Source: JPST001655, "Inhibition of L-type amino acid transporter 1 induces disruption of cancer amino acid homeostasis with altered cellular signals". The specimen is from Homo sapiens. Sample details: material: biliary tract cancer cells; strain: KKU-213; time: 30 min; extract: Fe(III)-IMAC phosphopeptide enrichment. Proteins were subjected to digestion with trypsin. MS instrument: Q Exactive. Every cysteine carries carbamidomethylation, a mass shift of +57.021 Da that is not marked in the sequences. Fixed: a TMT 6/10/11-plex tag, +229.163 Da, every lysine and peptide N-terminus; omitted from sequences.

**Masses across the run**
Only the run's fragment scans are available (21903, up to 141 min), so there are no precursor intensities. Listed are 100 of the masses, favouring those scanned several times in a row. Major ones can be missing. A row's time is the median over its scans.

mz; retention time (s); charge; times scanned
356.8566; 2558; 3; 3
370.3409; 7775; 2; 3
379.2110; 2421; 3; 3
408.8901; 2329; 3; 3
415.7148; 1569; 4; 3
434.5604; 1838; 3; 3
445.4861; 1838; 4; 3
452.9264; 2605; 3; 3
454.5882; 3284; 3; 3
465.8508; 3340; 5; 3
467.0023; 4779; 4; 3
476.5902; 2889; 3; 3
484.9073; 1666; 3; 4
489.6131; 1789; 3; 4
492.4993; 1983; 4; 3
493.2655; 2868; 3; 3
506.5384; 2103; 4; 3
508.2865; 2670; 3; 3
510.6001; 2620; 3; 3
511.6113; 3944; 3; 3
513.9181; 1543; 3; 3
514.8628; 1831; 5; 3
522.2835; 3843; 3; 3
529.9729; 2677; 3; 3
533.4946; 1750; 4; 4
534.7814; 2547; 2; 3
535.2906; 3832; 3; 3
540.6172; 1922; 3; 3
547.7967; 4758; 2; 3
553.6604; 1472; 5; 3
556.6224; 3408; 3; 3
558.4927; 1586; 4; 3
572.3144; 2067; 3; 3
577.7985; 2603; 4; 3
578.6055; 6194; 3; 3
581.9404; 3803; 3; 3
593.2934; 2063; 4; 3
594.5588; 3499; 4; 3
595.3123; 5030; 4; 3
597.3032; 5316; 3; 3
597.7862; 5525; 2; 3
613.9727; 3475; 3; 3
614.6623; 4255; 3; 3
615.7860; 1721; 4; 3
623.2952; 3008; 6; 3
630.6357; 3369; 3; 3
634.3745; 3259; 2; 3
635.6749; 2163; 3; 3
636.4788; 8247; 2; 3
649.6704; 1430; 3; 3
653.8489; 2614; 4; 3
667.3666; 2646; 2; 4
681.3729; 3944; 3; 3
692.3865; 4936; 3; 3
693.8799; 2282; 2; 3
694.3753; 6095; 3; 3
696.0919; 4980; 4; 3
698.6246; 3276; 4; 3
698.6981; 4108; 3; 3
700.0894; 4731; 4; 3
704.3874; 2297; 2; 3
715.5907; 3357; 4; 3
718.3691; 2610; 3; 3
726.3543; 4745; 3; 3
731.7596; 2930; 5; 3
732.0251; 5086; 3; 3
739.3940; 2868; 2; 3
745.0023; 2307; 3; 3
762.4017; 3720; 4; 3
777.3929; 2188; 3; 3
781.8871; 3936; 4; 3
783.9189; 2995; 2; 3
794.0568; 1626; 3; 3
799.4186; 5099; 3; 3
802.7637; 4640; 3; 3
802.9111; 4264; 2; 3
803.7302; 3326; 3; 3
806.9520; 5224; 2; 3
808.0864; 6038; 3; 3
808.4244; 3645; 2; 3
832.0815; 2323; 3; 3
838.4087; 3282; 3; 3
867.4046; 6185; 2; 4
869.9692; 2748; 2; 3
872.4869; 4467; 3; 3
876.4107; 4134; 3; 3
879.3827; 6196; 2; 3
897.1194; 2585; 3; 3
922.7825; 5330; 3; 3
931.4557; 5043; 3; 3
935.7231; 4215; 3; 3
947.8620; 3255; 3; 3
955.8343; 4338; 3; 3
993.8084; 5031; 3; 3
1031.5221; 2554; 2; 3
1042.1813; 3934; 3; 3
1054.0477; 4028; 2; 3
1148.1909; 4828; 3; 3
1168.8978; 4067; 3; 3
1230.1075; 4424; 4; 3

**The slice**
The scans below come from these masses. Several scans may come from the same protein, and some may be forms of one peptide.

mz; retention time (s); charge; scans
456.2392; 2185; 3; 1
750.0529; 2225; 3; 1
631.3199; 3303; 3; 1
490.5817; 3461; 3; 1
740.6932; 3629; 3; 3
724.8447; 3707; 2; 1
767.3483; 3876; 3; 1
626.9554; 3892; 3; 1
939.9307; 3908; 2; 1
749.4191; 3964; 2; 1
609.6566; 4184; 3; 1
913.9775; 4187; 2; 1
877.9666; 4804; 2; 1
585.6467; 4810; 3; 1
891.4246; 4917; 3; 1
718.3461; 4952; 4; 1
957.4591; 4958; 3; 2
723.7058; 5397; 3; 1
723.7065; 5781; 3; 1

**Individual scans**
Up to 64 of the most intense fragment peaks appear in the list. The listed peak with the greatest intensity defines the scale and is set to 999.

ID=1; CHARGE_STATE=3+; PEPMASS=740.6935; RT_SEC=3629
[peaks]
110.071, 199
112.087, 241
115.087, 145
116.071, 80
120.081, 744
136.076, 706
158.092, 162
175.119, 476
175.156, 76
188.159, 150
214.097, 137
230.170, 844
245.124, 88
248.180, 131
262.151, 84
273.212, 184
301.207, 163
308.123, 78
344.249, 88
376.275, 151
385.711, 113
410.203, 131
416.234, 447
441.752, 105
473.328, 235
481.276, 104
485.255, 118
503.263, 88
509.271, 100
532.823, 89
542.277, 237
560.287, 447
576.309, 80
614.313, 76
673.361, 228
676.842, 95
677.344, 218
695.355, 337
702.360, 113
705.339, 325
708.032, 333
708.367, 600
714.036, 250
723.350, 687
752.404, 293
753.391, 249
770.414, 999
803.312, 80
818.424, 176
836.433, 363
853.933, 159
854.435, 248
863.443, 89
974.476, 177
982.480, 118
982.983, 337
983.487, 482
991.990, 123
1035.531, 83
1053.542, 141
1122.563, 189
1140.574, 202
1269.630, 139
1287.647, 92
Peptide call: ADSGYLFS[Phospho]GSRPPSQVSR [likely, 80%] / ADSGYLFSGS[Phospho]RPPSQVSR [long shot, 10%] / ADS[Phospho]GYLFSGSRPPSQVSR [long shot, 5%]
The doubt is over which residue is modified.
Protein: Transmembrane protein 201 (TMEM201, Q5SNT2)
What each peak is (best match):
m/z 112.087: immonium R-NH3
m/z 120.081: immonium F
m/z 136.076: immonium Y
m/z 158.092: y1-NH3
m/z 175.119: y1
m/z 230.170: tag ion
m/z 245.124: y2-NH3
m/z 262.151: y2
m/z 273.212: a1
m/z 301.207: b1
m/z 308.123: internal SGY
m/z 385.711: y7^2
m/z 410.203: internal PPSQ
m/z 416.234: b2
m/z 485.255: b3-H2O
m/z 503.263: b3
m/z 509.271: internal PPSQV
m/z 542.277: b4-H2O
m/z 560.287: b4
m/z 576.309: y5
m/z 673.361: y6
m/z 676.842: b11-H3PO4^2
m/z 695.355: a5
m/z 705.339: b5-H2O
m/z 708.032: precursor-H3PO4^3
m/z 708.367: precursor-H3PO4^3 M+1
m/z 723.350: b5
m/z 752.404: y7-H2O
m/z 753.391: y7-NH3
m/z 770.414: y7
m/z 818.424: b6-H2O
m/z 836.433: b6
m/z 853.933: y16-H3PO4^2
m/z 854.435: y16-H3PO4^2 M+1
m/z 1053.542: y10-NH3

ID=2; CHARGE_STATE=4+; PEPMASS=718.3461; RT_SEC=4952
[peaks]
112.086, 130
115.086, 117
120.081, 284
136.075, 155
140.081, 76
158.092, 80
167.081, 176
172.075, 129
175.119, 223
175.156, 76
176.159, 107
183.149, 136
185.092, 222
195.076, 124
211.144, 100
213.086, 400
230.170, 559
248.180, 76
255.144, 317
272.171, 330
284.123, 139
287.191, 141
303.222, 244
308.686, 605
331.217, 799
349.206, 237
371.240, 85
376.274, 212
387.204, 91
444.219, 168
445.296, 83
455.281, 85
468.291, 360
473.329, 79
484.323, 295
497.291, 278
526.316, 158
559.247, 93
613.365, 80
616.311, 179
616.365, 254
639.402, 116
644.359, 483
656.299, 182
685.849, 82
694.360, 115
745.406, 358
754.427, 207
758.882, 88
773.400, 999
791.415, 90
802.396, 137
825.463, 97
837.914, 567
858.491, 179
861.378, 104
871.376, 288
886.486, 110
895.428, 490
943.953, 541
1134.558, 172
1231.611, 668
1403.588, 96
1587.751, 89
Peptide call: TPS[Phospho]FELPDASERPPTYCELVPR [near certain, 98%]
Protein: SH2 domain-containing protein 3A (SH2D3A, Q9BRG2)
What each peak is:
m/z 112.086: immonium R-NH3
m/z 120.081: immonium F
m/z 136.075: immonium Y
m/z 158.092: y1-NH3
m/z 175.119: y1
m/z 183.149: internal LP-CO
m/z 185.092: internal PD-CO
m/z 211.144: internal LP
m/z 213.086: internal PD
m/z 230.170: tag ion
m/z 255.144: y2-NH3
m/z 272.171: y2
m/z 284.123: internal PDA
m/z 303.222: a1
m/z 331.217: b1
m/z 371.240: y3
m/z 387.204: y6^2
m/z 444.219: internal ASER
m/z 484.323: y4
m/z 497.291: b3-H3PO4
m/z 613.365: y5
m/z 616.311: y10^2
m/z 644.359: b4-H3PO4
m/z 656.299: internal PDASER
m/z 685.849: y11-NH3^2
m/z 694.360: y11^2
m/z 758.882: y12^2
m/z 773.400: y6
m/z 802.396: y13^2
m/z 837.914: y14^2
m/z 871.376: b5
m/z 886.486: b6-H3PO4
m/z 895.428: y15^2
m/z 943.953: y16^2
m/z 1134.558: y9
m/z 1231.611: y10

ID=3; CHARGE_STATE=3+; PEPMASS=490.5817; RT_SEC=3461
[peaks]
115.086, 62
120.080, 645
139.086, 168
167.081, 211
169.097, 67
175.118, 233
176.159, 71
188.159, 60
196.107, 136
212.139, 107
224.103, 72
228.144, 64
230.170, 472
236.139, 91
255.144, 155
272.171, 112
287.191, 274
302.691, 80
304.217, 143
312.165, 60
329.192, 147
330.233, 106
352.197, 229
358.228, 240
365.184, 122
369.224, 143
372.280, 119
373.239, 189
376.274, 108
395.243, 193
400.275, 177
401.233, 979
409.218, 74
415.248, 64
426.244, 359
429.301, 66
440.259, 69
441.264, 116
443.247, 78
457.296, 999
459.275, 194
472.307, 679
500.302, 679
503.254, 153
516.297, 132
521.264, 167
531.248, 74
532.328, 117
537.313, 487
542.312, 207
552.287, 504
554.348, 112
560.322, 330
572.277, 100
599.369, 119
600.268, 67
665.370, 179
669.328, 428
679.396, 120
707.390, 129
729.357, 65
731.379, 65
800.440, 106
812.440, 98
Peptide call: QTTFLGS[Phospho]PGPR [near certain, 99%]
Protein: Oxysterol-binding protein-related protein 5 (OSBPL5, Q9H0X9)
What each peak is:
m/z 120.080: immonium F
m/z 175.118: y1
m/z 230.170: tag ion
m/z 255.144: y2-NH3
m/z 272.171: y2
m/z 312.165: y3-NH3
m/z 329.192: y3
m/z 330.233: a1
m/z 358.228: b1
m/z 409.218: y4-NH3
m/z 426.244: y4
m/z 441.264: b2-H2O
m/z 459.275: b2
m/z 532.328: a3
m/z 542.312: b3-H2O
m/z 552.287: y6-H3PO4
m/z 560.322: b3
m/z 665.370: y7-H3PO4
m/z 679.396: a4
m/z 707.390: b4
m/z 812.440: y8-H3PO4

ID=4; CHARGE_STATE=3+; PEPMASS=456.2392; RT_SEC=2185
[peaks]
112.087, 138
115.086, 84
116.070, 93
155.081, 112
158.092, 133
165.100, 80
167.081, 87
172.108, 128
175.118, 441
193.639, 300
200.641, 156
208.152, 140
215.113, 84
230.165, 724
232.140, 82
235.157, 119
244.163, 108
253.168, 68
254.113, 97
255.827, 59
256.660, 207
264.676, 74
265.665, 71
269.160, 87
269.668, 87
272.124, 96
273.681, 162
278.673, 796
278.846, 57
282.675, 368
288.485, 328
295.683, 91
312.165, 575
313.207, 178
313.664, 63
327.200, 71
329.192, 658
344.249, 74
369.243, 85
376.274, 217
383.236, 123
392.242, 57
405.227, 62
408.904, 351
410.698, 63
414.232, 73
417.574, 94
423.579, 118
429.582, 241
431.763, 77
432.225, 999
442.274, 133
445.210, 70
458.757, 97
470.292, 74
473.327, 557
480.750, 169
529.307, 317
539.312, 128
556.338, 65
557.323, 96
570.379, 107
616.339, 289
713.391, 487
Peptide call: RTS[Phospho]PSSLPGR [very likely, 95%]
Protein: Transmembrane protein 201 (TMEM201, Q5SNT2)
What each peak is:
m/z 112.087: immonium R-NH3
m/z 155.081: internal PG
m/z 158.092: y1-NH3
m/z 165.100: y3^2
m/z 175.118: y1
m/z 193.639: b1^2
m/z 215.113: y2-NH3
m/z 232.140: y2
m/z 235.157: b2-H2O^2
m/z 244.163: b2^2
m/z 254.113: internal PSS-H2O
m/z 272.124: internal PSS
m/z 278.673: b3-H3PO4^2
m/z 312.165: y3-NH3
m/z 327.200: b4-H3PO4^2
m/z 329.192: y3
m/z 410.698: b5-H2O^2
m/z 414.232: b6-H3PO4^2
m/z 423.579: precursor-H3PO4^3
m/z 442.274: y4
m/z 470.292: b2-NH3
m/z 529.307: y5
m/z 556.338: b3-H3PO4
m/z 616.339: y6
m/z 713.391: y7

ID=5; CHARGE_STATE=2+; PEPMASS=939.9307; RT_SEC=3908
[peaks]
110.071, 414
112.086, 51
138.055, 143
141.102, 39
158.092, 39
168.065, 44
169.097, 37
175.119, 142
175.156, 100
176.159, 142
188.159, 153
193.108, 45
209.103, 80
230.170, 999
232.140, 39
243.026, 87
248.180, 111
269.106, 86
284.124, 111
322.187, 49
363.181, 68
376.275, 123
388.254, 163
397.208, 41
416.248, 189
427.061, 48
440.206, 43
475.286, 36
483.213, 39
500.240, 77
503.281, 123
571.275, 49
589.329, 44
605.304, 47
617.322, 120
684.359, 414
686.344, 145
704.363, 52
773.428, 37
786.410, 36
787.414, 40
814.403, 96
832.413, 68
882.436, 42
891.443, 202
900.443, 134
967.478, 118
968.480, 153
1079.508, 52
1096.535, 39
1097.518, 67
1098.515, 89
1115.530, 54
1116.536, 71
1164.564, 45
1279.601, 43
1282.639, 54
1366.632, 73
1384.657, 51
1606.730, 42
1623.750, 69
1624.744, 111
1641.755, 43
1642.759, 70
Peptide call: WSNS[Phospho]QPADLAHMGR [near certain, 99%]
Protein: SH2 domain-containing protein 3A (SH2D3A, Q9BRG2)
What each peak is:
m/z 110.071: immonium H
m/z 112.086: immonium R-NH3
m/z 158.092: y1-NH3
m/z 175.119: y1
m/z 230.170: tag ion
m/z 232.140: y2
m/z 284.124: internal PAD
m/z 322.187: internal LAH
m/z 363.181: y3
m/z 388.254: a1
m/z 397.208: internal PADL
m/z 416.248: b1
m/z 475.286: a2
m/z 483.213: y4-NH3
m/z 500.240: y4
m/z 503.281: b2
m/z 571.275: y5
m/z 589.329: a3
m/z 605.304: internal PADLAH
m/z 617.322: b3
m/z 684.359: y6
m/z 686.344: b4-H3PO4
m/z 814.403: b5-H3PO4
m/z 967.478: y9
m/z 1097.518: b8-H3PO4
m/z 1098.515: b8-H3PO4 M+1
m/z 1164.564: y11-H3PO4

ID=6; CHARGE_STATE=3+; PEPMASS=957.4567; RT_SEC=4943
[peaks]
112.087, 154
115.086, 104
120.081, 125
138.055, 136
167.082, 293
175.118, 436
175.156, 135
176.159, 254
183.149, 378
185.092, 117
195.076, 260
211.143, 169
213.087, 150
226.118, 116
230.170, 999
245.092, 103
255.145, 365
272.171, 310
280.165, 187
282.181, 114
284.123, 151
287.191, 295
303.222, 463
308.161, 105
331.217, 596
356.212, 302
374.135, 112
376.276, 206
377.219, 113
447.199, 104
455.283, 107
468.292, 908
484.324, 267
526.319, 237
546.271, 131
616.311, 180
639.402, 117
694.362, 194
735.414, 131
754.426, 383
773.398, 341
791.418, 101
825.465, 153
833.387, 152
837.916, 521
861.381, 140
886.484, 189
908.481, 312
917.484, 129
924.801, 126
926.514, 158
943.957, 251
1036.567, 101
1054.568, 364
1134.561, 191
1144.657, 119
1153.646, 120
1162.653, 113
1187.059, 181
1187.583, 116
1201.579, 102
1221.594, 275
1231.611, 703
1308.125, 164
Same neutral mass as scan 2, at another charge and at about the same time. Recurring here: that scan's y4, y6, y9, y10, y10^2, y11^2, y14^2 and y16^2.
Peptide call: TPS[Phospho]FELPDASERPPTYCELVPR [near certain, 98%]
Protein: SH2 domain-containing protein 3A (SH2D3A, Q9BRG2)
What each peak is:
m/z 112.087: immonium R-NH3
m/z 120.081: immonium F
m/z 175.118: y1
m/z 230.170: tag ion
m/z 255.145: y2-NH3
m/z 272.171: y2
m/z 284.123: internal PDA
m/z 303.222: a1
m/z 331.217: b1
m/z 484.324: y4
m/z 616.311: y10^2
m/z 694.362: y11^2
m/z 773.398: y6
m/z 837.916: y14^2
m/z 886.484: b6-H3PO4
m/z 924.801: precursor-H3PO4^3
m/z 943.957: y16^2
m/z 1134.561: y9
m/z 1201.579: b19-H3PO4^2
m/z 1221.594: y21-H3PO4^2
m/z 1231.611: y10

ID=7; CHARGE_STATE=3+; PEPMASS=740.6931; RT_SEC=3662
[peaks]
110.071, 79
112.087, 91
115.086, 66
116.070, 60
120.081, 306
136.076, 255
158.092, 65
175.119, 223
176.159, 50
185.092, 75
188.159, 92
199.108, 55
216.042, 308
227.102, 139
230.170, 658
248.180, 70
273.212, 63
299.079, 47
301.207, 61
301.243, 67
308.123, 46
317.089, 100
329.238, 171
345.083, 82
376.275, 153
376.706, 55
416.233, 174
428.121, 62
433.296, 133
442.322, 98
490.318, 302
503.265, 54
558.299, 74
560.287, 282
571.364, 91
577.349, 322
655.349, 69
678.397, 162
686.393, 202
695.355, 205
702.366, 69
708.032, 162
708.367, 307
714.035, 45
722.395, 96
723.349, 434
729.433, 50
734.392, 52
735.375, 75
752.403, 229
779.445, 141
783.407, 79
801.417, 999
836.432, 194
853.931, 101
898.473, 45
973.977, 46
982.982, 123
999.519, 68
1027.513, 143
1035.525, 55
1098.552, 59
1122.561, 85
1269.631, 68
Peptide call: ADSGYLFSGSRPPSQVS[Phospho]R [likely, 70%] / ADSGYLFSGSRPPS[Phospho]QVSR [long shot, 30%]
The doubt is over which residue is modified.
Protein: Transmembrane protein 201 (TMEM201, Q5SNT2)
What each peak is (best match):
m/z 112.087: immonium R-NH3
m/z 120.081: immonium F
m/z 136.076: immonium Y
m/z 158.092: y1-NH3
m/z 175.119: y1
m/z 230.170: tag ion
m/z 273.212: a1
m/z 301.207: b1
m/z 308.123: internal SGY
m/z 376.706: y7-H3PO4^2
m/z 416.233: b2
m/z 503.265: b3
m/z 558.299: y5-H3PO4
m/z 560.287: b4
m/z 655.349: y6-H3PO4
m/z 695.355: a5
m/z 708.032: precursor-H3PO4^3
m/z 708.367: precursor-H3PO4^3 M+1
m/z 723.349: b5
m/z 752.403: y7-H3PO4
m/z 836.432: b6
m/z 853.931: y16-H3PO4^2

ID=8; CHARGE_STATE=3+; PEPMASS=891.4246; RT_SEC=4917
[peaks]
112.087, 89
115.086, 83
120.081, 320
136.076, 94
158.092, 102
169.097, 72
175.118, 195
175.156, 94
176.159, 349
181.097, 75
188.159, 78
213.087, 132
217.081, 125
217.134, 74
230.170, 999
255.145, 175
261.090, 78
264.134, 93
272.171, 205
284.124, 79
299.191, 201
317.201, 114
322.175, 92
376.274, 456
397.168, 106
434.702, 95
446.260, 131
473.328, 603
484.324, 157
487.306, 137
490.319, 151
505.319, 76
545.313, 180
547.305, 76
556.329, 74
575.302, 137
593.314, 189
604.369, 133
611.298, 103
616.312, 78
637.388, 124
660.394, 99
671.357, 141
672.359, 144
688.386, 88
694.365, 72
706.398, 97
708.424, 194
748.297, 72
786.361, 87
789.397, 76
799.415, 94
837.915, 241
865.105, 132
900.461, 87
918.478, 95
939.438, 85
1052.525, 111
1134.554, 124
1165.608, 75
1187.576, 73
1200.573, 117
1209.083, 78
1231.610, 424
Compared with scan 6, this peptide measures about 198.10 Da lighter. Shared peaks include that scan's y1, y2, y4, y9, y10, y10^2, y11^2 and y14^2.
Peptide call: S[Phospho]FELPDASERPPTYCELVPR [near certain, 98%]
Protein: SH2 domain-containing protein 3A (SH2D3A, Q9BRG2)
What each peak is:
m/z 112.087: immonium R-NH3
m/z 120.081: immonium F
m/z 136.076: immonium Y
m/z 158.092: y1-NH3
m/z 175.118: y1
m/z 230.170: tag ion
m/z 255.145: y2-NH3
m/z 272.171: y2
m/z 284.124: internal PDA
m/z 397.168: b1
m/z 446.260: b2-H3PO4
m/z 484.324: y4
m/z 575.302: b3-H3PO4
m/z 616.312: y10^2
m/z 688.386: b4-H3PO4
m/z 694.365: y11^2
m/z 748.297: internal PPTYCE
m/z 786.361: b4
m/z 837.915: y14^2
m/z 900.461: b6-H3PO4
m/z 1134.554: y9
m/z 1187.576: b9-H3PO4
m/z 1231.610: y10

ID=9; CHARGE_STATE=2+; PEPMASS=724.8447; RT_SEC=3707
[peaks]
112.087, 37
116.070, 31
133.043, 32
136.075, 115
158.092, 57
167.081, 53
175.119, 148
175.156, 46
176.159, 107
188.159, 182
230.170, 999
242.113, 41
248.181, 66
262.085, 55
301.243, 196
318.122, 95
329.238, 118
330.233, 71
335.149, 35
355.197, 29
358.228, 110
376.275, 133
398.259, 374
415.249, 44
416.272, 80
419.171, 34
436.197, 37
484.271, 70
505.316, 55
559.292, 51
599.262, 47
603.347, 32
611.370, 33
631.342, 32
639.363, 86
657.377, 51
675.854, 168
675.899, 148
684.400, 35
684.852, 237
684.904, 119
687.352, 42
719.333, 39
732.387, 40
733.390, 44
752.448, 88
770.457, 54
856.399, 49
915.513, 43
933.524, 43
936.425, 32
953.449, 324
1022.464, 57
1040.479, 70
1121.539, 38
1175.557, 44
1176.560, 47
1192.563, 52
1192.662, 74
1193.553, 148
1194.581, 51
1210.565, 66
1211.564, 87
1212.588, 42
Peptide call: VS[Phospho]PGSLYTCR [near certain, 99%]
Protein: Phosphatidylinositol N-acetylglucosaminyltransferase subunit A (PIGA, P37287)
What each peak is:
m/z 112.087: immonium R-NH3
m/z 133.043: immonium C(cam)
m/z 136.075: immonium Y
m/z 158.092: y1-NH3
m/z 175.119: y1
m/z 230.170: tag ion
m/z 242.113: internal PGS
m/z 301.243: a1
m/z 318.122: y2-NH3
m/z 329.238: b1
m/z 335.149: y2
m/z 355.197: internal PGSL
m/z 398.259: b2-H3PO4
m/z 419.171: y3-NH3
m/z 436.197: y3
m/z 599.262: y4
m/z 639.363: b5-H3PO4
m/z 675.854: precursor-H3PO4^2
m/z 719.333: b5-H2O
m/z 752.448: b6-H3PO4
m/z 856.399: y7
m/z 915.513: b7-H3PO4
m/z 936.425: y8-NH3
m/z 953.449: y8
m/z 1022.464: y9-H3PO4

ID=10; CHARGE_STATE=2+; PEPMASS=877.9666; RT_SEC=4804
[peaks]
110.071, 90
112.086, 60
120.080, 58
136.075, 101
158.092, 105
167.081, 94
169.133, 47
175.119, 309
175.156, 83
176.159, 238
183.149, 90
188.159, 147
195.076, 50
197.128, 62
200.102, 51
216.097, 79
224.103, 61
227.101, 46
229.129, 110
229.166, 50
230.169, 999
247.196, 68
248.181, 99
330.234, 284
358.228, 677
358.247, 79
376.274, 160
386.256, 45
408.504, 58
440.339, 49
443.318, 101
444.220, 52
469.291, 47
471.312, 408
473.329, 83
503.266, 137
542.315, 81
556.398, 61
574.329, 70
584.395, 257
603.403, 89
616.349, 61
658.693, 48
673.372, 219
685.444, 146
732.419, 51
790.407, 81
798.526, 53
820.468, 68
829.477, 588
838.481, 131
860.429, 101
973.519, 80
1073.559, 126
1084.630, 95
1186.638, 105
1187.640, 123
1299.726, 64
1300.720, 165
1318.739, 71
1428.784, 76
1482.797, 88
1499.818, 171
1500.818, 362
Peptide call: QLLTLS[Phospho]SELSQAR [very likely, 90%] / QLLTLSS[Phospho]ELSQAR [long shot, 5%]
The doubt is over which residue is modified.
Protein: Ezrin (EZR, P15311)
What each peak is (best match):
m/z 112.086: immonium R-NH3
m/z 158.092: y1-NH3
m/z 175.119: y1
m/z 229.129: y2-NH3
m/z 230.169: tag ion
m/z 330.234: a1
m/z 358.228: b1
m/z 443.318: a2
m/z 444.220: y4-NH3
m/z 471.312: b2
m/z 556.398: a3
m/z 574.329: y5
m/z 584.395: b3
m/z 685.444: b4
m/z 790.407: y7
m/z 798.526: b5
m/z 1073.559: y10-H3PO4
m/z 1186.638: y11-H3PO4
m/z 1187.640: y11-H3PO4 M+1
m/z 1299.726: y12-H3PO4

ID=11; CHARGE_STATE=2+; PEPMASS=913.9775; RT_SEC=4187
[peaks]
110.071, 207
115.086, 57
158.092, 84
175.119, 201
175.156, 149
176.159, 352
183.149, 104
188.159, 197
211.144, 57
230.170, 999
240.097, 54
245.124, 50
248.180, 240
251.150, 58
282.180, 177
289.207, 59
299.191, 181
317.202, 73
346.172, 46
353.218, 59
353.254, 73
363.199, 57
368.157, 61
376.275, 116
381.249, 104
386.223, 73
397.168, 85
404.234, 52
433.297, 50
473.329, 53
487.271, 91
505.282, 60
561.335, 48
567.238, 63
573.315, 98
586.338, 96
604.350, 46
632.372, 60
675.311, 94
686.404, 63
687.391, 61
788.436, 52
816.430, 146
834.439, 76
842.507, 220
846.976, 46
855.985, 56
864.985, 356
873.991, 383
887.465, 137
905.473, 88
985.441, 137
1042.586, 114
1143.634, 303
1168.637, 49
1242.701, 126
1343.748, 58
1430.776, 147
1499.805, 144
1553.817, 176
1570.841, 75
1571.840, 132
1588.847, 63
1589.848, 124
Peptide call: S[Phospho]STVTEAPIAVVTSR [near certain, 98%]
Protein: Serine/threonine-protein kinase Nek9 (NEK9, Q8TD19)
What each peak is:
m/z 158.092: y1-NH3
m/z 175.119: y1
m/z 230.170: tag ion
m/z 245.124: y2-NH3
m/z 282.180: internal API
m/z 346.172: y3-NH3
m/z 353.218: internal APIA
m/z 363.199: y3
m/z 381.249: internal PIAV
m/z 386.223: b2-H3PO4
m/z 397.168: b1
m/z 487.271: b3-H3PO4
m/z 561.335: y5
m/z 567.238: b3-H2O
m/z 586.338: b4-H3PO4
m/z 632.372: y6
m/z 687.391: b5-H3PO4
m/z 816.430: b6-H3PO4
m/z 842.507: y8
m/z 864.985: precursor-H3PO4^2
m/z 887.465: b7-H3PO4
m/z 985.441: b7
m/z 1042.586: y10
m/z 1143.634: y11
m/z 1168.637: b10-H3PO4
m/z 1242.701: y12
m/z 1343.748: y13
m/z 1430.776: y14

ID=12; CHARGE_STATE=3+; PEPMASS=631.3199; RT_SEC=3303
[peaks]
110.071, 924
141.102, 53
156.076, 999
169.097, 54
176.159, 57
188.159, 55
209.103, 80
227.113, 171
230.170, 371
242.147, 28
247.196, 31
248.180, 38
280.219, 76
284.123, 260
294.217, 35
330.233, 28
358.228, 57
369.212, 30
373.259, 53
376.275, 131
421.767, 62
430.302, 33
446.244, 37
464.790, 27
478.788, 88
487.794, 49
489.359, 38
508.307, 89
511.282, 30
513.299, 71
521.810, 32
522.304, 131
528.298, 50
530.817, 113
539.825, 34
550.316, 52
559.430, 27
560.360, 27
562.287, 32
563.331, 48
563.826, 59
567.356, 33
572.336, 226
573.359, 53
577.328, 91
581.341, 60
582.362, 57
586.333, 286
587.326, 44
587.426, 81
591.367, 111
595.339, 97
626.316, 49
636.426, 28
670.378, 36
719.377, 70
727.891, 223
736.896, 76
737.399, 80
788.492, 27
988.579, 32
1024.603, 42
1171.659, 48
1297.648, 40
Peptide call: KWS[Phospho]NSQPADLAH [very likely, 90%] / KWSNS[Phospho]QPADLAH [long shot, 10%]
The doubt is over which residue is modified.
Protein: SH2 domain-containing protein 3A (SH2D3A, Q9BRG2)
What each peak is (best match):
m/z 110.071: immonium H
m/z 141.102: internal PA-CO
m/z 156.076: y1
m/z 169.097: internal PA
m/z 209.103: y2-H2O
m/z 227.113: y2
m/z 230.170: tag ion
m/z 284.123: internal PAD
m/z 294.217: b1^2
m/z 421.767: b3-H3PO4^2
m/z 478.788: b4-H3PO4^2
m/z 522.304: b5-H3PO4^2
m/z 559.430: a1
m/z 562.287: b5-H2O^2
m/z 586.333: b6-H3PO4^2
m/z 587.426: b1
m/z 626.316: b6-H2O^2
m/z 670.378: b8-H3PO4^2
m/z 727.891: b9-H3PO4^2
m/z 1171.659: b6-H3PO4

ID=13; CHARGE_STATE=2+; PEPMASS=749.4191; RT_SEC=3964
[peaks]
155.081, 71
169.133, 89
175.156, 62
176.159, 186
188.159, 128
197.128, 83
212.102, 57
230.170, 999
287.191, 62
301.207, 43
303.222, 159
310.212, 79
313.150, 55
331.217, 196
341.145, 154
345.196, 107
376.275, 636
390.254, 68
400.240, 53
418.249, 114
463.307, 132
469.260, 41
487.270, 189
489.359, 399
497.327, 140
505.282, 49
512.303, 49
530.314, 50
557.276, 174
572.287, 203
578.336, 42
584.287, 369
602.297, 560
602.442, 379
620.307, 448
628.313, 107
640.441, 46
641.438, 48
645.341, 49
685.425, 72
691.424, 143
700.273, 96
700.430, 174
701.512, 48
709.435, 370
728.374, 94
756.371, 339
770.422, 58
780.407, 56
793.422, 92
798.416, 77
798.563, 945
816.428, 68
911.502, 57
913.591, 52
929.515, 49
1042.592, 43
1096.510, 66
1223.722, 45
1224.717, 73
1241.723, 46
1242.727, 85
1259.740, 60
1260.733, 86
Peptide call: TSS[Phospho]DPVLLK [very likely, 95%] / TS[Phospho]SDPVLLK [long shot, 5%]
The doubt is over which residue is modified.
Protein: SH2 domain-containing protein 3A (SH2D3A, Q9BRG2)
What each peak is (best match):
m/z 169.133: internal PV-CO
m/z 197.128: internal PV
m/z 230.170: tag ion
m/z 303.222: a1
m/z 310.212: internal PVL
m/z 331.217: b1
m/z 376.275: y1
m/z 390.254: a2
m/z 400.240: b2-H2O
m/z 418.249: b2
m/z 487.270: b3-H3PO4
m/z 489.359: y2
m/z 602.297: b4-H3PO4
m/z 602.442: y3
m/z 700.273: b4
m/z 700.430: precursor-H3PO4^2
m/z 701.512: y4
m/z 798.416: b6-H3PO4
m/z 798.563: y5
m/z 911.502: b7-H3PO4
m/z 913.591: y6

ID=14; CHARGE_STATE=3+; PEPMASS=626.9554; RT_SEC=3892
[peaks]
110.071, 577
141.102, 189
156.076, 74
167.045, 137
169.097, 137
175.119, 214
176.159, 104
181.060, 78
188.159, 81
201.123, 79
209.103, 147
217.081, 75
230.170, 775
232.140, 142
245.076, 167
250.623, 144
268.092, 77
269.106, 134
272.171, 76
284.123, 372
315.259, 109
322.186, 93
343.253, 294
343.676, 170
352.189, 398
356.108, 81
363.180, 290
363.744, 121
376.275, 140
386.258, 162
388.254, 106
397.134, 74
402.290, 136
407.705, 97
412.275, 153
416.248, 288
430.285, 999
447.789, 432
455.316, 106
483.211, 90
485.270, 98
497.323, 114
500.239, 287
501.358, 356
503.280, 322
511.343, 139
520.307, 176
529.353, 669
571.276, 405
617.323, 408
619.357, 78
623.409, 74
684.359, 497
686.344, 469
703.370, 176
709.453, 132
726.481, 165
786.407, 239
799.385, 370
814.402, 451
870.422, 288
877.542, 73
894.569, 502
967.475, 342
Same neutral mass as scan 5, at another charge and at about the same time. The peaks in common include that scan's b3, y1, y2, y3, y4, y5, y6 and y9.
Peptide call: WSNS[Phospho]QPADLAHMGR [near certain, 99%]
Protein: SH2 domain-containing protein 3A (SH2D3A, Q9BRG2)
What each peak is:
m/z 110.071: immonium H
m/z 175.119: y1
m/z 230.170: tag ion
m/z 232.140: y2
m/z 250.623: y4^2
m/z 284.123: internal PAD
m/z 322.186: internal LAH
m/z 363.180: y3
m/z 388.254: a1
m/z 416.248: b1
m/z 483.211: y4-NH3
m/z 485.270: b2-H2O
m/z 500.239: y4
m/z 503.280: b2
m/z 571.276: y5
m/z 617.323: b3
m/z 684.359: y6
m/z 686.344: b4-H3PO4
m/z 799.385: y7
m/z 814.402: b5-H3PO4
m/z 870.422: y8
m/z 967.475: y9

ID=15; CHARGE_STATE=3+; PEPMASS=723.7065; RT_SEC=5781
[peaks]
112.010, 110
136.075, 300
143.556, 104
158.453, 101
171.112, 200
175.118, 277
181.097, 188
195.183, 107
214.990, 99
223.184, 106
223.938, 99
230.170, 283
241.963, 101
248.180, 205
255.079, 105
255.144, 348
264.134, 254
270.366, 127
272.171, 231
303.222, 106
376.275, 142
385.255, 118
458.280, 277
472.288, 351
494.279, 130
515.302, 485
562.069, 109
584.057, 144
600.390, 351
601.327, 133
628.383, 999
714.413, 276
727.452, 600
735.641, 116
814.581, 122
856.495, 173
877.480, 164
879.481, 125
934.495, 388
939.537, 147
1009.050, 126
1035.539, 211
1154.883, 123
Peptide call: LDGLVET[Phospho]PTGYIESLPR [near certain, 98%]
Protein: Nucleosome assembly protein 1-like 1 (NAP1L1, P55209)
What each peak is:
m/z 136.075: immonium Y
m/z 171.112: internal GL
m/z 175.118: y1
m/z 230.170: tag ion
m/z 255.144: y2-NH3
m/z 272.171: y2
m/z 385.255: y3
m/z 458.280: b2
m/z 472.288: y4
m/z 515.302: b3
m/z 600.390: a4
m/z 601.327: y5
m/z 628.383: b4
m/z 714.413: y6
m/z 727.452: b5
m/z 856.495: b6
m/z 877.480: y7
m/z 934.495: y8
m/z 939.537: b7-H3PO4
m/z 1035.539: y9

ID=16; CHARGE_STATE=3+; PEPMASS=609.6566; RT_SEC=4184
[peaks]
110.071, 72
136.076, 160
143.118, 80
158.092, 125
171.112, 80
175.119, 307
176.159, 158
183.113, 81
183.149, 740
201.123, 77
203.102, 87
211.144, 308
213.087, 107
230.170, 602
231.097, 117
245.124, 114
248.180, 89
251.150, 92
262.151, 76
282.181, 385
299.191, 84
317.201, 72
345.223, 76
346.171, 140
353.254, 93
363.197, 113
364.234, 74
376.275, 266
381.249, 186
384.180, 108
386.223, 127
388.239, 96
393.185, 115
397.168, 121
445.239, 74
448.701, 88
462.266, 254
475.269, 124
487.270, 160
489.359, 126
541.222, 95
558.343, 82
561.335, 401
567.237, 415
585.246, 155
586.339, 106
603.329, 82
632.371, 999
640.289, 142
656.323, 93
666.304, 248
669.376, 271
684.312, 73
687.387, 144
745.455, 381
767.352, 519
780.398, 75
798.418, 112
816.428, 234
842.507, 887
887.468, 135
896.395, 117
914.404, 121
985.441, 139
The same neutral mass as scan 11, at another charge and at about the same time. A modification may sit on another residue here, which would move the fragments between the two sites. Shared peaks include that scan's b7, y1, y3, y5, y6 and y8.
Peptide call: SS[Phospho]TVTEAPIAVVTSR [toss-up, 60%] / S[Phospho]STVTEAPIAVVTSR [toss-up, 40%]
The doubt is over which residue is modified.
Protein: Serine/threonine-protein kinase Nek9 (NEK9, Q8TD19)
What each peak is (best match):
m/z 143.118: internal AV-CO
m/z 158.092: y1-NH3
m/z 171.112: internal AV
m/z 175.119: y1
m/z 183.113: internal TV-H2O
m/z 183.149: internal PI-CO
m/z 201.123: internal TV
m/z 203.102: internal TE-CO
m/z 211.144: internal PI
m/z 213.087: internal TE-H2O
m/z 230.170: tag ion
m/z 231.097: internal TE
m/z 245.124: y2-NH3
m/z 262.151: y2
m/z 282.181: internal API
m/z 317.201: b1
m/z 346.171: y3-NH3
m/z 363.197: y3
m/z 381.249: internal PIAV
m/z 386.223: b2-H3PO4
m/z 445.239: y4-NH3
m/z 462.266: y4
m/z 487.270: b3-H3PO4
m/z 561.335: y5
m/z 567.237: b3-H2O
m/z 585.246: b3
m/z 586.339: b4-H3PO4
m/z 632.371: y6
m/z 656.323: a4
m/z 666.304: b4-H2O
m/z 684.312: b4
m/z 687.387: b5-H3PO4
m/z 745.455: y7
m/z 767.352: b5-H2O
m/z 816.428: b6-H3PO4
m/z 842.507: y8
m/z 887.468: b7-H3PO4
m/z 896.395: b6-H2O
m/z 914.404: b6
m/z 985.441: b7

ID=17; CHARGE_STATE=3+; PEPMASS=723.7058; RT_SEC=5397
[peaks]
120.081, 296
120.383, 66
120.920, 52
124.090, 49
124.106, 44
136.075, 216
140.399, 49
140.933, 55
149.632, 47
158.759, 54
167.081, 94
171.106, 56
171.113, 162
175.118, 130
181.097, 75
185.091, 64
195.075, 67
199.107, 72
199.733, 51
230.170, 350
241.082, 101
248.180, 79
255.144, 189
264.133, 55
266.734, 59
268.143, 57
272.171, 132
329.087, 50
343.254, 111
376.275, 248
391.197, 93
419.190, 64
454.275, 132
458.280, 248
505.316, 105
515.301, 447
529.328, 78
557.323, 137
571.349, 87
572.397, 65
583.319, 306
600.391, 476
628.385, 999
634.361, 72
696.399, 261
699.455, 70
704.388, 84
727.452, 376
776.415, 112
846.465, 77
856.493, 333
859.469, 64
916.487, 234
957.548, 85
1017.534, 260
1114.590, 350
Same precursor as scan 15, but 6 min earlier. A modification may sit on another residue here, which would move the fragments between the two sites. Recurring here: that scan's b2, b3, b4, b5, b6, y1 and y2.
Peptide call: LDGLVETPTGYIES[Phospho]LPR [near certain, 99%]
Protein: Nucleosome assembly protein 1-like 1 (NAP1L1, P55209)
What each peak is:
m/z 136.075: immonium Y
m/z 171.113: internal GL
m/z 175.118: y1
m/z 181.097: internal TP-H2O
m/z 199.107: internal TP
m/z 230.170: tag ion
m/z 255.144: y2-NH3
m/z 272.171: y2
m/z 343.254: b1
m/z 419.190: internal PTGY
m/z 454.275: y4-H3PO4
m/z 458.280: b2
m/z 515.301: b3
m/z 583.319: y5-H3PO4
m/z 600.391: a4
m/z 628.385: b4
m/z 696.399: y6-H3PO4
m/z 699.455: a5
m/z 727.452: b5
m/z 856.493: b6
m/z 859.469: y7-H3PO4
m/z 916.487: y8-H3PO4
m/z 957.548: b7
m/z 1017.534: y9-H3PO4
m/z 1114.590: y10-H3PO4

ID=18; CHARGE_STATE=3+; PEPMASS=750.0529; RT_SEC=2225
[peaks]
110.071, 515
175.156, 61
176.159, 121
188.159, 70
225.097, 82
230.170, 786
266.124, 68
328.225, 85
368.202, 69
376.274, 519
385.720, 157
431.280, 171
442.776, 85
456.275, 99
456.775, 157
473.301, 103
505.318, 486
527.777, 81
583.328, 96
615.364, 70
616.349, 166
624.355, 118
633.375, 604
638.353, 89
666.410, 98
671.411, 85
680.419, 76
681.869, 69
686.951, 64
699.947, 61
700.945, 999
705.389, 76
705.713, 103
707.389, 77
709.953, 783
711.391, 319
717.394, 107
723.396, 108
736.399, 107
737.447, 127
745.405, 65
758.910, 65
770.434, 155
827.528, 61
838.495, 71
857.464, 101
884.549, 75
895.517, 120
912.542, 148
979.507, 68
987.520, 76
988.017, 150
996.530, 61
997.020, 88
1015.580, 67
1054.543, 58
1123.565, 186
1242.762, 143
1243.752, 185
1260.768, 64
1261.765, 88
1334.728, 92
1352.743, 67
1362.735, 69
Peptide call: SRPLATGPSS[Phospho]QSHQEK [very likely, 95%]
Protein: BRCA1-A complex subunit RAP80 (UIMC1, Q96RL1)
What each peak is:
m/z 110.071: immonium H
m/z 230.170: tag ion
m/z 376.274: y1
m/z 385.720: y4^2
m/z 456.275: b2-NH3
m/z 456.775: b7^2
m/z 473.301: b2
m/z 505.318: y2
m/z 527.777: y7-H3PO4^2
m/z 583.328: b10-H3PO4^2
m/z 615.364: y3-H2O
m/z 616.349: y3-NH3
m/z 633.375: y3
m/z 666.410: b4-NH3
m/z 717.394: precursor-H3PO4^3
m/z 737.447: b5-NH3
m/z 770.434: y4
m/z 838.495: b6-NH3
m/z 857.464: y5
m/z 884.549: a7
m/z 895.517: b7-NH3
m/z 912.542: b7
m/z 1054.543: y7-H3PO4

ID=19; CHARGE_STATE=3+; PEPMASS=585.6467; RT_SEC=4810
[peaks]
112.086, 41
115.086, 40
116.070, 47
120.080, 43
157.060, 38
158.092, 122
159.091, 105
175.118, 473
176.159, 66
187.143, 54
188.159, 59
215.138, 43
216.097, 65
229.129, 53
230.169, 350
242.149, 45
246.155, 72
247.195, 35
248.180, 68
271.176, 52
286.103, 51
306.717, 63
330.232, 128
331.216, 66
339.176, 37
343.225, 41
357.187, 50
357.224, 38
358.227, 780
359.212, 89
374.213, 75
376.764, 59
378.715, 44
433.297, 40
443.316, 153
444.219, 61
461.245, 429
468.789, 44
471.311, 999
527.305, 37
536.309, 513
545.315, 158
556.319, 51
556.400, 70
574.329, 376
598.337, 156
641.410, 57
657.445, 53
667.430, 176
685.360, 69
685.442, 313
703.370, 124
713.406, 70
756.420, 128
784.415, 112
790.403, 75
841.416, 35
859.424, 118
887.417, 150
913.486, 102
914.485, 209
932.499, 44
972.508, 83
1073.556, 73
Same neutral mass as scan 10, in a different charge state and at about the same time. The peaks in common include scan 10's b1, b2, b4, y1, y5 and y7.
Peptide call: QLLTLS[Phospho]SELSQAR [very likely, 90%] / QLLTLSS[Phospho]ELSQAR [long shot, 5%]
The doubt is over which residue is modified.
Protein: Ezrin (EZR, P15311)
What each peak is (best match):
m/z 112.086: immonium R-NH3
m/z 158.092: y1-NH3
m/z 175.118: y1
m/z 187.143: internal LT-CO
m/z 215.138: internal LT
m/z 216.097: internal SQ
m/z 229.129: y2-NH3
m/z 230.169: tag ion
m/z 246.155: y2
m/z 330.232: a1
m/z 357.187: y3-NH3
m/z 358.227: b1
m/z 374.213: y3
m/z 443.316: a2
m/z 444.219: y4-NH3
m/z 461.245: y4
m/z 471.311: b2
m/z 556.319: y5-H2O
m/z 556.400: a3
m/z 574.329: y5
m/z 657.445: a4
m/z 667.430: b4-H2O
m/z 685.360: y6-H2O
m/z 685.442: b4
m/z 703.370: y6
m/z 790.403: y7
m/z 859.424: y8-H3PO4
m/z 972.508: y9-H3PO4
m/z 1073.556: y10-H3PO4

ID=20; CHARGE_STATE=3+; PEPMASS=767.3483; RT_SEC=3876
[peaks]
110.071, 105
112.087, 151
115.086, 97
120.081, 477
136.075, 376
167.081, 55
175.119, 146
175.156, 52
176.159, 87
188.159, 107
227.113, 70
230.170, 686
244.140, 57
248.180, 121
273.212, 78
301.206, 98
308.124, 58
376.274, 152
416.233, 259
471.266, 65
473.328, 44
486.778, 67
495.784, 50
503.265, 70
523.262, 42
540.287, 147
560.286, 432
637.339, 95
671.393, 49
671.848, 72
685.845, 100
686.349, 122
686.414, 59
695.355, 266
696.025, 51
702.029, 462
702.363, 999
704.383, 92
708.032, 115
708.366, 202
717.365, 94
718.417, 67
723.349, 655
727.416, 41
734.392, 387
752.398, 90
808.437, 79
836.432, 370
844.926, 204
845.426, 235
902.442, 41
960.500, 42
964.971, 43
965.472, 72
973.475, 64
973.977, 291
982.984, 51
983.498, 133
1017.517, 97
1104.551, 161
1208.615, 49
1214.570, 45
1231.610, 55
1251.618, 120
Peptide call: ADSGYLFSGSRPPS[Phospho]QVS[Phospho]R [toss-up, 50%] / ADSGYLFSGS[Phospho]RPPSQVS[Phospho]R [long shot, 30%] / ADSGYLFS[Phospho]GSRPPSQVS[Phospho]R [long shot, 15%]
The doubt is over which residue is modified.
Protein: Transmembrane protein 201 (TMEM201, Q5SNT2)
What each peak is (best match):
m/z 112.087: immonium R-NH3
m/z 120.081: immonium F
m/z 136.075: immonium Y
m/z 175.119: y1
m/z 230.170: tag ion
m/z 244.140: y2-H3PO4
m/z 273.212: a1
m/z 301.206: b1
m/z 308.124: internal SGY
m/z 416.233: b2
m/z 471.266: y4-H3PO4
m/z 503.265: b3
m/z 560.286: b4
m/z 685.845: b11^2
m/z 686.349: b11^2 M+1
m/z 695.355: a5
m/z 723.349: b5
m/z 808.437: a6
m/z 836.432: b6
m/z 983.498: b7

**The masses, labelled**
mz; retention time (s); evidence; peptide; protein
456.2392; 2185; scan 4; RTS[Phospho]PSSLPGR; TMEM201
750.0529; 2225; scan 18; SRPLATGPSS[Phospho]QSHQEK; UIMC1
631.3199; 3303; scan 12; KWS[Phospho]NSQPADLAH (site uncertain); SH2D3A
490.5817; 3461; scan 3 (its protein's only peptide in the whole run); QTTFLGS[Phospho]PGPR; OSBPL5 (rests on one peptide)
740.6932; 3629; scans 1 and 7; ADSGYLFS[Phospho]GSRPPSQVSR (site uncertain); TMEM201
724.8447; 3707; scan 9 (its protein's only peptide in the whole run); VS[Phospho]PGSLYTCR; PIGA (rests on one peptide)
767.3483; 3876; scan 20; ADSGYLFSGSRPPS[Phospho]QVS[Phospho]R (site uncertain); TMEM201
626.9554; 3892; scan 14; WSNS[Phospho]QPADLAHMGR; SH2D3A
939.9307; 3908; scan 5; WSNS[Phospho]QPADLAHMGR; SH2D3A
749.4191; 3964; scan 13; TSS[Phospho]DPVLLK (site uncertain); SH2D3A
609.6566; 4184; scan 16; SS[Phospho]TVTEAPIAVVTSR (site uncertain); NEK9
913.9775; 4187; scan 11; S[Phospho]STVTEAPIAVVTSR; NEK9
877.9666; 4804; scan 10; QLLTLS[Phospho]SELSQAR (site uncertain); EZR
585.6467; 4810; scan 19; QLLTLS[Phospho]SELSQAR (site uncertain); EZR
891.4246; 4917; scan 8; S[Phospho]FELPDASERPPTYCELVPR; SH2D3A
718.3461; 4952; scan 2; TPS[Phospho]FELPDASERPPTYCELVPR; SH2D3A
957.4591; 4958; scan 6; TPS[Phospho]FELPDASERPPTYCELVPR; SH2D3A
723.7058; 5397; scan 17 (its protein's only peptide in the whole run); LDGLVETPTGYIES[Phospho]LPR; NAP1L1 (rests on one peptide)
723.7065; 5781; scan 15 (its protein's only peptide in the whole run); LDGLVET[Phospho]PTGYIESLPR; NAP1L1 (rests on one peptide)

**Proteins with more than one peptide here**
- Scans 1, 4, 7 and 20: 2 peptides of Transmembrane protein 201 (TMEM201, Q5SNT2). These scans cover residues 439-448 and 464-481 of its 666 residues.
- Scans 2, 5, 6, 8, 12, 13 and 14: 5 peptides of SH2 domain-containing protein 3A (SH2D3A, Q9BRG2). These scans cover residues 143-157, 178-186 and 216-237 of its 576 residues.